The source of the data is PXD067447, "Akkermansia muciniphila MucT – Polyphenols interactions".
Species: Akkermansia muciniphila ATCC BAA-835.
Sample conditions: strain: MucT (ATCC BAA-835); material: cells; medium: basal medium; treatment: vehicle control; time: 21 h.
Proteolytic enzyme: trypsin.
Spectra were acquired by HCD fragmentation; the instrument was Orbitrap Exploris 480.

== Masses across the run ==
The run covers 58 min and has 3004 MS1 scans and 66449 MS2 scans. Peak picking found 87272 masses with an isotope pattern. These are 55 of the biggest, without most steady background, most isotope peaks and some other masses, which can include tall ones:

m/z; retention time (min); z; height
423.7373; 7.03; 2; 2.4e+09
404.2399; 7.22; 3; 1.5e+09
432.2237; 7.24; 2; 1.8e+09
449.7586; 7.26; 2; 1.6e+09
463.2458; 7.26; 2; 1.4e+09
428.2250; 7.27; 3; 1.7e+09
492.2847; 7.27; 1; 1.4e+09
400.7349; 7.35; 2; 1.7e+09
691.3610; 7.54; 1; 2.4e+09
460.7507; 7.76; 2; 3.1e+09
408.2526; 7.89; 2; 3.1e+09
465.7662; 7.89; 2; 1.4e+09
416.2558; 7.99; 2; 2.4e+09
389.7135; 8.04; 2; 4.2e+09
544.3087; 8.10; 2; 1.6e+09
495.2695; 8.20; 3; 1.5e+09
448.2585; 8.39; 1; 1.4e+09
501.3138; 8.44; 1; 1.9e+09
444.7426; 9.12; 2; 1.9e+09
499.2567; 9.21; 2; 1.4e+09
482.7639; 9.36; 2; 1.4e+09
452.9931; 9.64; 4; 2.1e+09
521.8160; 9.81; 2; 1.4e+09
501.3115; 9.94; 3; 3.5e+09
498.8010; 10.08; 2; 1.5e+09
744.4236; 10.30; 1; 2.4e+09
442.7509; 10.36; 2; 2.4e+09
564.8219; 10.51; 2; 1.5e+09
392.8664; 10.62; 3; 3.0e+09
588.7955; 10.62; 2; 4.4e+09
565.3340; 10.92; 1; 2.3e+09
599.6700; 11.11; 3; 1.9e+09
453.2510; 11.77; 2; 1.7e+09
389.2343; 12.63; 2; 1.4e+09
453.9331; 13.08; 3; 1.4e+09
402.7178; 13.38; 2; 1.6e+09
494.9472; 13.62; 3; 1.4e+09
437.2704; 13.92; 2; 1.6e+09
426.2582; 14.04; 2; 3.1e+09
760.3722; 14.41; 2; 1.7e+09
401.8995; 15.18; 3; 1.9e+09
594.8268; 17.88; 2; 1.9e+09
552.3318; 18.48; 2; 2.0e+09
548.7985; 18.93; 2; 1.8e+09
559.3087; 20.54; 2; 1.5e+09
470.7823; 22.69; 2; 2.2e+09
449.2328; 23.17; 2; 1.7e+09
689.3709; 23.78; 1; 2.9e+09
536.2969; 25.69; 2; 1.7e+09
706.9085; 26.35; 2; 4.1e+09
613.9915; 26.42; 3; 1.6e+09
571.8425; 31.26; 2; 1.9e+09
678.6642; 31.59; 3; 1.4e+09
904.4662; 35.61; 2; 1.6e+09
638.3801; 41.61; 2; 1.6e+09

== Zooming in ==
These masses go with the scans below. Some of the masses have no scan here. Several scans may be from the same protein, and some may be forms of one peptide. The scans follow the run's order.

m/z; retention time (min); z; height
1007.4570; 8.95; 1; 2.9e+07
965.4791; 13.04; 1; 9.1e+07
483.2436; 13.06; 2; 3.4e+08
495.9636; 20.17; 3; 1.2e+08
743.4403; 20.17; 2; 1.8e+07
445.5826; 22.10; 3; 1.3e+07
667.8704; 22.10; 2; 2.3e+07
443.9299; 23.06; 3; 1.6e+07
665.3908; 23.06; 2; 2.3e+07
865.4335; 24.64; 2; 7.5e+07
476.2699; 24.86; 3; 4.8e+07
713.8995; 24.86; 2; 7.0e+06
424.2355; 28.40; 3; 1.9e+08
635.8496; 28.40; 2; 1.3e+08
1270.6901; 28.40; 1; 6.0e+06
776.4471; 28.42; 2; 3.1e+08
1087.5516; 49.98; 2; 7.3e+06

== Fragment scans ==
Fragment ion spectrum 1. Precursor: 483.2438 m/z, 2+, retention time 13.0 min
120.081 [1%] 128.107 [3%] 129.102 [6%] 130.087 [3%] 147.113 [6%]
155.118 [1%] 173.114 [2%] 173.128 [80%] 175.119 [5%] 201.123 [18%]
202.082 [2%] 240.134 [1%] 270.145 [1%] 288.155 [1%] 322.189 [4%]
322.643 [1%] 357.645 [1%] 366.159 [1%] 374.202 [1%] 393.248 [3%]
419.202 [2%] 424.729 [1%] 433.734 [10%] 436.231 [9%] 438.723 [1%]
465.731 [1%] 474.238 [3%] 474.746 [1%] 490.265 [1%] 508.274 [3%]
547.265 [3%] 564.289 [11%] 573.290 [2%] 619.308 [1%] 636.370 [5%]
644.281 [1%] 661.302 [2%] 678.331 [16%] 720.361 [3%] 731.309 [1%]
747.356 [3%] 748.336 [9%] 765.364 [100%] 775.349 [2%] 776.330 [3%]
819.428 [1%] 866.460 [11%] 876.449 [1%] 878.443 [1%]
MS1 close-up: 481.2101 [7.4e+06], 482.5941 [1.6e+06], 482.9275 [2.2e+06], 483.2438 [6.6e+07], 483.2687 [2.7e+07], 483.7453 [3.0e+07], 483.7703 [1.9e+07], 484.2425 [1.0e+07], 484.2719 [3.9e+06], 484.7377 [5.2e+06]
Assigned peaks: 175.119 = y1, 322.189 = y2, 436.231 = y3, 564.289 = y4, 678.331 = y5, 765.364 = y6, 878.443 = y7, 201.123 = b2, 288.155 = b3, 419.202 = y3-NH3, 547.265 = y4-NH3, 661.302 = y5-NH3, 747.356 = y6-H2O, 748.336 = y6-NH3, 270.145 = b3-H2O, 173.128 = a2, 474.238 = prec-H2O^2, 202.082 = int(SN), 120.081 = immonium F
Potential peptides:
1. SLSNQNFR 99%
Likely interfering peptide: VTEKDFVK, charge 2, m/z 483.27; its peaks: 147.113 = y1, 393.248 = y3, 508.274 = y4, 573.290 = b5, 636.370 = y5, 720.361 = b6, 819.428 = b7, 866.460 = y7

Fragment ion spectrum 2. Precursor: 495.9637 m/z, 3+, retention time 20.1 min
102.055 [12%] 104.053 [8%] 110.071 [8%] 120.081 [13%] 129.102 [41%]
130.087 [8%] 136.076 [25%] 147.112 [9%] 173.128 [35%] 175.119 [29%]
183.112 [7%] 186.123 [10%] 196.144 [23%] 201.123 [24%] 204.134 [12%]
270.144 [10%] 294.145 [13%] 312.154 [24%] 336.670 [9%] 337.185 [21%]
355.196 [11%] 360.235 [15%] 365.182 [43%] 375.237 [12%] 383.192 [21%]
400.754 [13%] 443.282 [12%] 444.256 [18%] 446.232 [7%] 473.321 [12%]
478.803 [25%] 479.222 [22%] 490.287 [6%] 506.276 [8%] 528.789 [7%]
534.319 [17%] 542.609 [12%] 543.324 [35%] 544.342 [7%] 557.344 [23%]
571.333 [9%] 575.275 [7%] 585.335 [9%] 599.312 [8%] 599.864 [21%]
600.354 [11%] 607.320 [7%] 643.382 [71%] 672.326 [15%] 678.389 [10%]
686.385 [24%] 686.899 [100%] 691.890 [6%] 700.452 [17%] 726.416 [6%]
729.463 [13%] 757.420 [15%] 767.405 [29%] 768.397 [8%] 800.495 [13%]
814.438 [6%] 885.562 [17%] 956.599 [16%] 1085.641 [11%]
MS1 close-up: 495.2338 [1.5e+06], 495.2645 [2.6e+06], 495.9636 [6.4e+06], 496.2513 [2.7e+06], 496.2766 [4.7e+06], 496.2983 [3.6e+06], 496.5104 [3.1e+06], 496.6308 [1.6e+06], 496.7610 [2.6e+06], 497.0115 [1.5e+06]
Assigned peaks: 175.119 = y1, 360.235 = y3, 473.321 = y4, 700.452 = y6, 885.562 = y8, 443.282 = y8^2, 956.599 = y9, 478.803 = y9^2, 1085.641 = y10, 543.324 = y10^2, 599.864 = y11^2, 643.382 = y12^2, 686.899 = y13^2, 201.123 = b2, 534.319 = y10-H2O^2, 678.389 = y13-NH3^2, 183.112 = b2-H2O, 270.144 = b3-H2O, 173.128 = a2, 490.287 = prec-NH3^3, 186.123 = int(GK), 102.055 = immonium E
Potential peptides:
1. LSSLEAGKNLLGKR 99%
Likely interfering peptide: KINDGAYDTMISR, charge 3, m/z 495.24; its peaks: 375.237 = y3, 506.276 = y4, 599.312 = b6, 607.320 = y5

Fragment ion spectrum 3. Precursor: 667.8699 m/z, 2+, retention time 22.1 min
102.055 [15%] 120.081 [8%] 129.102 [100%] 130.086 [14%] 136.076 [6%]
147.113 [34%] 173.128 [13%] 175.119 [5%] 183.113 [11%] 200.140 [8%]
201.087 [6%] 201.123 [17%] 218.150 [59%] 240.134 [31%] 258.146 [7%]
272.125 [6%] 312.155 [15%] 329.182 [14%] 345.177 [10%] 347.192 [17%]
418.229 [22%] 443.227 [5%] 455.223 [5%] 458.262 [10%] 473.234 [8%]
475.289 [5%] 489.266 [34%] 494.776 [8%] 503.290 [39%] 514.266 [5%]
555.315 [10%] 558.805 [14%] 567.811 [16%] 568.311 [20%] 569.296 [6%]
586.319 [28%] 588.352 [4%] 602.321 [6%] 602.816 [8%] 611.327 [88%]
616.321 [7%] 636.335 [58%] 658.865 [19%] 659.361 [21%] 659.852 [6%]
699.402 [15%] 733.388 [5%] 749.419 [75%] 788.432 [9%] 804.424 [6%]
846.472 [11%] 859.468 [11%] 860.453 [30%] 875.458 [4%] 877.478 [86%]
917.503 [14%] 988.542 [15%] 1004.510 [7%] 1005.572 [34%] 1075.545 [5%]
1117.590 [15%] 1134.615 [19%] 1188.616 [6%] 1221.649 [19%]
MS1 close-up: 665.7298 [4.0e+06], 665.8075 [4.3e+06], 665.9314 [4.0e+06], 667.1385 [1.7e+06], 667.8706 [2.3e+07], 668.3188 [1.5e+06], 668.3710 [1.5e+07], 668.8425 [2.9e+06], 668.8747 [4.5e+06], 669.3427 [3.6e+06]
Assigned peaks: 147.113 = y1, 218.150 = y2, 347.192 = y3, 418.229 = y4, 489.266 = y5, 636.335 = y6, 749.419 = y7, 877.478 = y8, 1005.572 = y9, 503.290 = y9^2, 1134.615 = y10, 567.811 = y10^2, 1221.649 = y11, 611.327 = y11^2, 201.123 = b2, 458.262 = b4, 586.319 = b5, 699.402 = b6, 846.472 = b7, 917.503 = b8, 988.542 = b9, 494.776 = b9^2, 1117.590 = b10, 1188.616 = b11, 129.102 = y1-H2O, 130.086 = y1-NH3, 200.140 = y2-H2O, 329.182 = y3-H2O, 859.468 = y8-H2O, 860.453 = y8-NH3, 558.805 = y10-H2O^2, 602.321 = y11-H2O^2, 602.816 = y11-NH3^2, 183.113 = b2-H2O, 312.155 = b3-H2O, 568.311 = b5-H2O, 569.296 = b5-NH3, 173.128 = a2, 658.865 = prec-H2O^2, 659.361 = prec-NH3^2, 201.087 = int(AE), 240.134 = int(EK-H2O), 258.146 = int(EK), 272.125 = int(AAE), 345.177 = int(SEK), 473.234 = int(SEKQ), 102.055 = immonium E, 120.081 = immonium F
Potential peptides:
1. ISEKQLFAAEAK 99%

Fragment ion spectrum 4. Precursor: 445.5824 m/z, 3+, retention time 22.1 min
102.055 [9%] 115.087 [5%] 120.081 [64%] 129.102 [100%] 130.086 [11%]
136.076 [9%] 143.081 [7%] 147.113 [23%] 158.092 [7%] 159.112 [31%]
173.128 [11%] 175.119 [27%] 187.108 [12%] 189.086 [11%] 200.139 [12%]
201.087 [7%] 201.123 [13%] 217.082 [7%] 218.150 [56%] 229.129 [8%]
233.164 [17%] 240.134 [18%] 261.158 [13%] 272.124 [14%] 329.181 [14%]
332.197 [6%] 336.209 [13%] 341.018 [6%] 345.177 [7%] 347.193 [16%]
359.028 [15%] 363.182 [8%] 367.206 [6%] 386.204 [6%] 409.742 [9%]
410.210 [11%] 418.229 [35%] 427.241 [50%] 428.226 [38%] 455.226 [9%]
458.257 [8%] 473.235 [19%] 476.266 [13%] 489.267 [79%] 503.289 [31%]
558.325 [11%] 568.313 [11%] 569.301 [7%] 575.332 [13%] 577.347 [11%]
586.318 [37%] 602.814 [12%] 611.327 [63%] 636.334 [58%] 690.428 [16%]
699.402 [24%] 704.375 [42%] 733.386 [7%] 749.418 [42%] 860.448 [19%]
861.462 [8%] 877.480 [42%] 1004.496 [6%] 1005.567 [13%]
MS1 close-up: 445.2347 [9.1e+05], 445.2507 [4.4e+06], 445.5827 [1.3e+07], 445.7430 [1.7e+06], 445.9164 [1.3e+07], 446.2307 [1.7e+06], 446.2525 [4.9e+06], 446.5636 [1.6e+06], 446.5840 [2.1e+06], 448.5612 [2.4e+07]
The same neutral mass as scan 3, at another charge and at about the same time. Recurring here: scan 3's y4, y5, y6, y7, y8, y9, y9^2 and y11^2.
Assigned peaks: 147.113 = y1, 218.150 = y2, 347.193 = y3, 418.229 = y4, 489.267 = y5, 636.334 = y6, 749.418 = y7, 877.480 = y8, 1005.567 = y9, 503.289 = y9^2, 611.327 = y11^2, 201.123 = b2, 458.257 = b4, 586.318 = b5, 699.402 = b6, 129.102 = y1-H2O, 130.086 = y1-NH3, 200.139 = y2-H2O, 329.181 = y3-H2O, 860.448 = y8-NH3, 602.814 = y11-NH3^2, 568.313 = b5-H2O, 173.128 = a2, 558.325 = a5, 115.087 = int(AA-CO), 143.081 = int(AA), 189.086 = int(SE-CO), 201.087 = int(AE), 217.082 = int(SE), 233.164 = int(LF-CO), 261.158 = int(LF), 272.124 = int(AAE), 332.197 = int(LFA), 345.177 = int(SEK), 386.204 = int(EKQ), 473.235 = int(SEKQ), 102.055 = immonium E, 120.081 = immonium F
Potential peptides:
1. ISEKQLFAAEAK 99%
Likely interfering peptide: SVEVLMGR, charge 2, m/z 445.74; its peaks: 175.119 = y1, 187.108 = b2, 363.182 = y3, 476.266 = y4, 575.332 = y5, 704.375 = y6

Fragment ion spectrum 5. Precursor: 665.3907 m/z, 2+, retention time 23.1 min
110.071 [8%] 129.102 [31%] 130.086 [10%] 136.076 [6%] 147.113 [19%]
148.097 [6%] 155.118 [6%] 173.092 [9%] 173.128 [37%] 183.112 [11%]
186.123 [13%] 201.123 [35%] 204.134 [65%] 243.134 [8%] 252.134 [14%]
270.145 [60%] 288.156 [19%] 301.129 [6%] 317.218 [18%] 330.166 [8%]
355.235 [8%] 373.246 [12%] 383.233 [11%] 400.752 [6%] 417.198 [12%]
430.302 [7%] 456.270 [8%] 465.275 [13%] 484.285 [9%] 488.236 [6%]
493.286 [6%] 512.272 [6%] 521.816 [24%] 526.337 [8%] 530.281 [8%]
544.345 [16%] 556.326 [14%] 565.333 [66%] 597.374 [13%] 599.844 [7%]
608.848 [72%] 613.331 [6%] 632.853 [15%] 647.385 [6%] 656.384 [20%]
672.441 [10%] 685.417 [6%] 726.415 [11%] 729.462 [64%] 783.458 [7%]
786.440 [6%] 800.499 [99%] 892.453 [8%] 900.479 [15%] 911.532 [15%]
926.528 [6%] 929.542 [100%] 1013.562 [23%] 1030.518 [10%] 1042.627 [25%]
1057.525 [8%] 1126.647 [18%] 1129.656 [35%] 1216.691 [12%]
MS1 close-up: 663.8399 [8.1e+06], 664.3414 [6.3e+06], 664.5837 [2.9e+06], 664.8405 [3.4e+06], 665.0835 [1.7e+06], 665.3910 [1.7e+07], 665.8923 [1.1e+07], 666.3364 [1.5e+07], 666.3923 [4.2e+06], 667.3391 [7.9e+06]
Compared with scan 2, this peptide measures about 156.10 Da lighter. The peaks in common include scan 2's b2. Shifted by that mass: that scan's y3 to 204.134 (y2 here), y4 to 317.218 (y3 here), y6 to 544.345 (y5 here), y8 to 729.462 (y7 here), y9 to 800.499 (y8 here).
Assigned peaks: 147.113 = y1, 204.134 = y2, 317.218 = y3, 430.302 = y4, 544.345 = y5, 672.441 = y6, 729.462 = y7, 800.499 = y8, 400.752 = y8^2, 929.542 = y9, 465.275 = y9^2, 1042.627 = y10, 521.816 = y10^2, 1129.656 = y11, 565.333 = y11^2, 1216.691 = y12, 608.848 = y12^2, 201.123 = b2, 288.156 = b3, 530.281 = b5, 786.440 = b8, 900.479 = b9, 1013.562 = b10, 1126.647 = b11, 129.102 = y1-H2O, 130.086 = y1-NH3, 186.123 = y2-H2O, 911.532 = y9-H2O, 456.270 = y9-H2O^2, 556.326 = y11-H2O^2, 599.844 = y12-H2O^2, 183.112 = b2-H2O, 270.145 = b3-H2O, 383.233 = b4-H2O, 512.272 = b5-H2O, 173.128 = a2, 656.384 = prec-H2O^2, 243.134 = int(LE), 330.166 = int(SLE), 417.198 = int(SSLE)
Potential peptides:
1. LSSLEAGKNLLGK 99%

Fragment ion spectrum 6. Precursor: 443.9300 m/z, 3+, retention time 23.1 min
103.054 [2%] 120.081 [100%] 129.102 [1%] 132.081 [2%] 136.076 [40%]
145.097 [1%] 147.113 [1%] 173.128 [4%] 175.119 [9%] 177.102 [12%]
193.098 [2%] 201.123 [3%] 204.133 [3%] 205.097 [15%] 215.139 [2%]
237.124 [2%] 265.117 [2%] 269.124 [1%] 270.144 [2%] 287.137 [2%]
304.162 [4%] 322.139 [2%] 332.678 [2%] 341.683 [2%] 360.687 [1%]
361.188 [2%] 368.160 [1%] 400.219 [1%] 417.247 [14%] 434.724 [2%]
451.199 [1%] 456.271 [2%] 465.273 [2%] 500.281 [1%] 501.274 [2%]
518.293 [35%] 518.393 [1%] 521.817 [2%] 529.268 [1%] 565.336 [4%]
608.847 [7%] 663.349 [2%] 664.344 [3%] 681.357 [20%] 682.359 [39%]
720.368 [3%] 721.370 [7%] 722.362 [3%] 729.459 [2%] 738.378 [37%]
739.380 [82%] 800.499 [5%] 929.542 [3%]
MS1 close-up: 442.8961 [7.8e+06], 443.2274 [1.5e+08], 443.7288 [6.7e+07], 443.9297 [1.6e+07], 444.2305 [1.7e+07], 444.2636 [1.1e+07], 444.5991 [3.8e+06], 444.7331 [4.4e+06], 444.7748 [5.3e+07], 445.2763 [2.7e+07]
The same neutral mass as scan 5, at another charge and at about the same time. Recurring here: that scan's y2, y7, y8, y9, y9^2, y10^2, y11^2 and y12^2.
Assigned peaks: 147.113 = y1, 204.133 = y2, 729.459 = y7, 800.499 = y8, 929.542 = y9, 465.273 = y9^2, 521.817 = y10^2, 565.336 = y11^2, 608.847 = y12^2, 201.123 = b2, 129.102 = y1-H2O, 456.271 = y9-H2O^2, 270.144 = b3-H2O, 173.128 = a2
Potential peptides:
1. LSSLEAGKNLLGK 90%
Likely interfering peptide: FGYTLER, charge 2, m/z 443.23; its peaks: 175.119 = y1, 205.097 = b2, 304.162 = y2, 368.160 = b3, 417.247 = y3, 518.293 = y4, 681.357 = y5, 738.378 = y6

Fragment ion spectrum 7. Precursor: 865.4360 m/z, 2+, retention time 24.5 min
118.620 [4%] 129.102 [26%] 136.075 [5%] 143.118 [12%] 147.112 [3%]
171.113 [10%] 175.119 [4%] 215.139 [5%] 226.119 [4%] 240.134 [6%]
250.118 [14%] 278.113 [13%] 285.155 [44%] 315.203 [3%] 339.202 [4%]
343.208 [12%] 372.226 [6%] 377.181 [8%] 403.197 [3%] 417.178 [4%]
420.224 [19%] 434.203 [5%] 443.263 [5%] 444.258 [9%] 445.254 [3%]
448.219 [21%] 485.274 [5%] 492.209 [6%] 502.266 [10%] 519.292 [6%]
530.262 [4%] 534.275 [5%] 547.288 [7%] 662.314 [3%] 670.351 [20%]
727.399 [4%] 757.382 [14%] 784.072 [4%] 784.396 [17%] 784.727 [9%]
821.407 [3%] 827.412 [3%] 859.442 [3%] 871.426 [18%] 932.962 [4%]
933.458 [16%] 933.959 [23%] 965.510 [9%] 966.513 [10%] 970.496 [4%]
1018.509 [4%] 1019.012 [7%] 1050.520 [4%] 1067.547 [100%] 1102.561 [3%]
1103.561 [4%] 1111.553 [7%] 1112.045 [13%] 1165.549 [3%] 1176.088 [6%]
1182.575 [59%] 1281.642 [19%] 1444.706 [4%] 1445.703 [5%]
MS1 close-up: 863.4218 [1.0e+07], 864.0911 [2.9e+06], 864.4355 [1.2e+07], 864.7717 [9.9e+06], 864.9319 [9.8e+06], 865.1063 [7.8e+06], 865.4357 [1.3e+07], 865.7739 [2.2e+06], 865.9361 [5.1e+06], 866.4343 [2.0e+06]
Assigned peaks: 175.119 = y1, 343.208 = y3, 444.258 = y4, 670.351 = y6, 757.382 = y7, 871.426 = y8, 970.496 = y9, 1067.547 = y10, 534.275 = y10^2, 1182.575 = y11, 1281.642 = y12, 1444.706 = y13, 171.113 = b2, 285.155 = b3, 448.219 = b4, 547.288 = b5, 662.314 = b6, 1050.520 = y10-NH3, 1165.549 = y11-NH3, 827.412 = y15-H2O^2, 530.262 = b5-NH3, 143.118 = a2, 420.224 = a4, 519.292 = a5, 250.118 = int(NY-CO), 278.113 = int(NY), 377.181 = int(NYV), 492.209 = int(NYVD), 136.075 = immonium Y, 1445.703 = y13 iso1
Potential peptides:
1. GINYVDPVNSPETPAR selected as M+1 90%
Likely interfering peptide: LEKGEGLPQYMKDHPVYYAGPAK, charge 3, m/z 864.44; its peaks: 147.112 = y1, 315.203 = y3, 372.226 = y4, 443.263 = y5, 727.399 = b7, 965.510 = y9, 1102.561 = y10

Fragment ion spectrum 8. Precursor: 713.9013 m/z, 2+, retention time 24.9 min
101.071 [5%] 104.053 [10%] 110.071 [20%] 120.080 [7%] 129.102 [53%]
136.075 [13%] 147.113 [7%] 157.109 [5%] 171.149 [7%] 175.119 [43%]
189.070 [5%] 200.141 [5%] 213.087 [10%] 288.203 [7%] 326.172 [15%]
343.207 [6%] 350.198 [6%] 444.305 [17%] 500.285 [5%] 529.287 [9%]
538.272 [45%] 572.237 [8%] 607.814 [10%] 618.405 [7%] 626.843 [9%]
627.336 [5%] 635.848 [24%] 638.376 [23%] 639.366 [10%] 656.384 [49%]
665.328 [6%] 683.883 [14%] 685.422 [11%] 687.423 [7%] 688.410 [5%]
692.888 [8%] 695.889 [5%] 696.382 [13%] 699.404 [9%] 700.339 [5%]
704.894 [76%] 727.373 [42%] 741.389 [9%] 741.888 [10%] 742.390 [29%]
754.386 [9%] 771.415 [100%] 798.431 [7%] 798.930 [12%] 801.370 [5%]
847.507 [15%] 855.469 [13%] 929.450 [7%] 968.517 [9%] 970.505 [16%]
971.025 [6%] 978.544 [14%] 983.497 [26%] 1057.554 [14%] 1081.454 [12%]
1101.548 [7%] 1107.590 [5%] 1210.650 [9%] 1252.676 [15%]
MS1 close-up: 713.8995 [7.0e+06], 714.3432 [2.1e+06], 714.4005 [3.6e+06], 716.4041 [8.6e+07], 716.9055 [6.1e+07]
Assigned peaks: 175.119 = y1, 444.305 = y3, 635.848 = y10^2, 656.384 = b5, 771.415 = b6, 983.497 = b8, 1252.676 = b10, 626.843 = b10^2, 157.109 = y1-H2O, 627.336 = y10-NH3^2, 638.376 = b5-H2O, 639.366 = b5-NH3, 754.386 = b6-NH3, 704.894 = prec-H2O^2, 213.087 = int(DP), 326.172 = int(PDL), 500.285 = int(WLIS)
Potential peptides:
1. RWLISDPDLRR 99%

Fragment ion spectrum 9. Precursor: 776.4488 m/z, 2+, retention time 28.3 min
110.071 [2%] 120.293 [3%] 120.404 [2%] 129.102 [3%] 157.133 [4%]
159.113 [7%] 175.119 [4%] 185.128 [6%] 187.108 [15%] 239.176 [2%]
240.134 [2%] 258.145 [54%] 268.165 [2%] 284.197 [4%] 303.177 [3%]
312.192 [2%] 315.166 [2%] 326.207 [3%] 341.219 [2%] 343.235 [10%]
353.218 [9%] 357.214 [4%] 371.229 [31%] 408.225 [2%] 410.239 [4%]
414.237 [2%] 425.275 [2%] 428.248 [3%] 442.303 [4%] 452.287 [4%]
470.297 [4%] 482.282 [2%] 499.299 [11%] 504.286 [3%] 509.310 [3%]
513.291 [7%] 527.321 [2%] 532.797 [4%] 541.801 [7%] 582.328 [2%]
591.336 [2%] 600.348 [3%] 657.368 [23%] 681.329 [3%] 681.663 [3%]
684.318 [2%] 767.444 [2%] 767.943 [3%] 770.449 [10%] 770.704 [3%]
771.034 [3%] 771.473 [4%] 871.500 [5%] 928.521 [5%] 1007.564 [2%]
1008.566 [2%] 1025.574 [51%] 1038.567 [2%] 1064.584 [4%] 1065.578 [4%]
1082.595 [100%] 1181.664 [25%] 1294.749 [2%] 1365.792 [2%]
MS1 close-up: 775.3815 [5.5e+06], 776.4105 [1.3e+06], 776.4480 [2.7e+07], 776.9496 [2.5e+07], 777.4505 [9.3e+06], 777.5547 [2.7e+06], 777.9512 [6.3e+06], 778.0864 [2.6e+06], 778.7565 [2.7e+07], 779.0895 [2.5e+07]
Assigned peaks: 175.119 = y1, 303.177 = y3, 499.299 = y5, 600.348 = y6, 657.368 = y7, 770.449 = y8, 871.500 = y9, 928.521 = y10, 1025.574 = y11, 513.291 = y11^2, 1082.595 = y12, 541.801 = y12^2, 1181.664 = y13, 591.336 = y13^2, 1294.749 = y14, 1365.792 = y15, 187.108 = b2, 258.145 = b3, 371.229 = b4, 470.297 = b5, 527.321 = b6, 1007.564 = y11-H2O, 504.286 = y11-H2O^2, 1064.584 = y12-H2O, 1065.578 = y12-NH3, 532.797 = y12-H2O^2, 240.134 = b3-H2O, 353.218 = b4-H2O, 452.287 = b5-H2O, 509.310 = b6-H2O, 159.113 = a2, 343.235 = a4, 442.303 = a5, 767.444 = prec-H2O^2, 157.133 = int(AL-CO), 185.128 = int(AL), 284.197 = int(VAL), 341.219 = int(ALVG), 767.943 = prec-H2O^2 iso1, 1008.566 = y11-H2O iso1
Potential peptides:
1. SVALVGPGTIGTPVGAR 99%

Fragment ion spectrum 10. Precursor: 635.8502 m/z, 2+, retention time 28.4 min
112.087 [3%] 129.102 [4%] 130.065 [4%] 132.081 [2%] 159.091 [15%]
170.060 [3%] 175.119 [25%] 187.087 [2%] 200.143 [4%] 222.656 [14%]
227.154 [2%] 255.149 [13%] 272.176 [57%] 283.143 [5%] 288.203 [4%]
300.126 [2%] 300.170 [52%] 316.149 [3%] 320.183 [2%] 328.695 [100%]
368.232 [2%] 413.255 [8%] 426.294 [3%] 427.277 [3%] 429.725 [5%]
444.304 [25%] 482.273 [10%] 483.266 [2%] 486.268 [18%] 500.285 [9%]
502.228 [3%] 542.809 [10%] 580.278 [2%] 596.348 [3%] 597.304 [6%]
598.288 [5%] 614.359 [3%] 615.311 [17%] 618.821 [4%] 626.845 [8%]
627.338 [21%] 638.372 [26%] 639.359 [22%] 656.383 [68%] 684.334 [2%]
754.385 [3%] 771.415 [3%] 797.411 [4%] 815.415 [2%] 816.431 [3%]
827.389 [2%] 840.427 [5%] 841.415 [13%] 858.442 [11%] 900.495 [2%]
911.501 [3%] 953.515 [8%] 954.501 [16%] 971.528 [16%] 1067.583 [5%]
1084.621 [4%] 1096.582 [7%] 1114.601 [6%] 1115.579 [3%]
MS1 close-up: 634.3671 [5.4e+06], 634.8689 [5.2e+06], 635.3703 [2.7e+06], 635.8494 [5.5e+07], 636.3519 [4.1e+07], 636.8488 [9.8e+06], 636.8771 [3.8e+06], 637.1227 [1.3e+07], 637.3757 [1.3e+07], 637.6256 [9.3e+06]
Compared with scan 8, the neutral mass is about 156.10 Da lighter. The peaks in common include that scan's y1 and y3. Moved by the same mass: that scan's b5 to 500.285 (b4 here), b6 to 615.311 (b5 here), b8 to 827.389 (b7 here), b10 to 1096.582 (b9 here).
Assigned peaks: 175.119 = y1, 444.304 = y3, 656.383 = y5, 328.695 = y5^2, 771.415 = y6, 858.442 = y7, 429.725 = y7^2, 971.528 = y8, 486.268 = y8^2, 1084.621 = y9, 542.809 = y9^2, 300.170 = b2, 413.255 = b3, 500.285 = b4, 615.311 = b5, 827.389 = b7, 1096.582 = b9, 426.294 = y3-H2O, 427.277 = y3-NH3, 638.372 = y5-H2O, 639.359 = y5-NH3, 320.183 = y5-NH3^2, 754.385 = y6-NH3, 840.427 = y7-H2O, 841.415 = y7-NH3, 953.515 = y8-H2O, 954.501 = y8-NH3, 1067.583 = y9-NH3, 482.273 = b4-H2O, 597.304 = b5-H2O, 272.176 = a2, 626.845 = prec-H2O^2, 627.338 = prec-NH3^2, 316.149 = int(ISD), 112.087 = immonium R-NH3, 159.091 = immonium W
Potential peptides:
1. WLISDPDLRR 99%

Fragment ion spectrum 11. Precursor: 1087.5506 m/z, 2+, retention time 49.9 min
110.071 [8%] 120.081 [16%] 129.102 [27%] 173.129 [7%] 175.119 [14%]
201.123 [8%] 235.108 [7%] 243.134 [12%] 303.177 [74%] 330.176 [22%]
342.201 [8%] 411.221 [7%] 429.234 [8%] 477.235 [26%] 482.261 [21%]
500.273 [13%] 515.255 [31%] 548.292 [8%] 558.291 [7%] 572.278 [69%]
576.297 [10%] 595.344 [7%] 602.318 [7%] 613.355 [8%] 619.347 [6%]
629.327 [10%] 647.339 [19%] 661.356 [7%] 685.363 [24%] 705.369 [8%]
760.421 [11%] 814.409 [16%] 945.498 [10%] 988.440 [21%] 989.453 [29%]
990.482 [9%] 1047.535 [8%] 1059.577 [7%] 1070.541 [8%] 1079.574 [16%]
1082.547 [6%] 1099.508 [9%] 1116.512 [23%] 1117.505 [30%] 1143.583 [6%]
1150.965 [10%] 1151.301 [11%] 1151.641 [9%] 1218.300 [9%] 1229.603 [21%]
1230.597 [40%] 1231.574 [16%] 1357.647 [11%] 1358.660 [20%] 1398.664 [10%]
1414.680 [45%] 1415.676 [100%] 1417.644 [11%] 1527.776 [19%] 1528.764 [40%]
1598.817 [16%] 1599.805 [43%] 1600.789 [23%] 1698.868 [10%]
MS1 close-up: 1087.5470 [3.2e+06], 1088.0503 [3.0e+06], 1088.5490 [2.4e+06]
Assigned peaks: 175.119 = y1, 303.177 = y2, 515.255 = y4, 572.278 = y5, 685.363 = y6, 814.409 = y7, 988.440 = y8, 1116.512 = y9, 1229.603 = y10, 1357.647 = y11, 1414.680 = y12, 1527.776 = y13, 1598.817 = y14, 235.108 = b2, 477.235 = b4, 576.297 = b5, 647.339 = b6, 760.421 = b7, 945.498 = b9, 330.176 = b3-H2O, 558.291 = b5-H2O, 629.327 = b6-H2O, 619.347 = a6, 173.129 = int(SL-CO), 201.123 = int(SL), 243.134 = int(LE), 342.201 = int(LEV), 429.234 = int(SLEV), 120.081 = immonium F
Potential peptides:
1. FSLEVALGQLQC[Propionamide]ELGPDQR 90%

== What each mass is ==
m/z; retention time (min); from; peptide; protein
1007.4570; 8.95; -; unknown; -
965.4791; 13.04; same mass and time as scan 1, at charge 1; SLSNQNFR; Verru_Chthon cassette protein A (B2ULX2)
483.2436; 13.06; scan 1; SLSNQNFR; Verru_Chthon cassette protein A (B2ULX2)
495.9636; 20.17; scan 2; LSSLEAGKNLLGKR; Verru_Chthon cassette protein A (B2ULX2)
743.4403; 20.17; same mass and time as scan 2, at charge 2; LSSLEAGKNLLGKR; Verru_Chthon cassette protein A (B2ULX2)
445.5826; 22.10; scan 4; ISEKQLFAAEAK; Verru_Chthon cassette protein A (B2ULX2)
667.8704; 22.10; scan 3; ISEKQLFAAEAK; Verru_Chthon cassette protein A (B2ULX2)
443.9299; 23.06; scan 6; LSSLEAGKNLLGK; Verru_Chthon cassette protein A (B2ULX2)
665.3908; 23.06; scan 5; LSSLEAGKNLLGK; Verru_Chthon cassette protein A (B2ULX2)
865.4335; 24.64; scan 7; GINYVDPVNSPETPAR selected as M+1; Verru_Chthon cassette protein A (B2ULX2)
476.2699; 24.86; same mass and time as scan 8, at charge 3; RWLISDPDLRR; Verru_Chthon cassette protein A (B2ULX2)
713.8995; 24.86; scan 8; RWLISDPDLRR; Verru_Chthon cassette protein A (B2ULX2)
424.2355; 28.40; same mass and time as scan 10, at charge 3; WLISDPDLRR; Verru_Chthon cassette protein A (B2ULX2)
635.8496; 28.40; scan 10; WLISDPDLRR; Verru_Chthon cassette protein A (B2ULX2)
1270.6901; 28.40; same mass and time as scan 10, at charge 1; WLISDPDLRR; Verru_Chthon cassette protein A (B2ULX2)
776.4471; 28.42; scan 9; SVALVGPGTIGTPVGAR; Verru_Chthon cassette protein A (B2ULX2)
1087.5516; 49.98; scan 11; FSLEVALGQLQC[Propionamide]ELGPDQR; Verru_Chthon cassette protein A (B2ULX2)

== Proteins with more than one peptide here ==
- Scans 1, 2, 3, 4, 5, 6, 7, 8, 9, 10 and 11: 9 peptides of Verru_Chthon cassette protein A (Amuc_0172, B2ULX2). These scans cover residues 47-58, 63-81, 136-185 and 1246-1261 of its 1299 residues.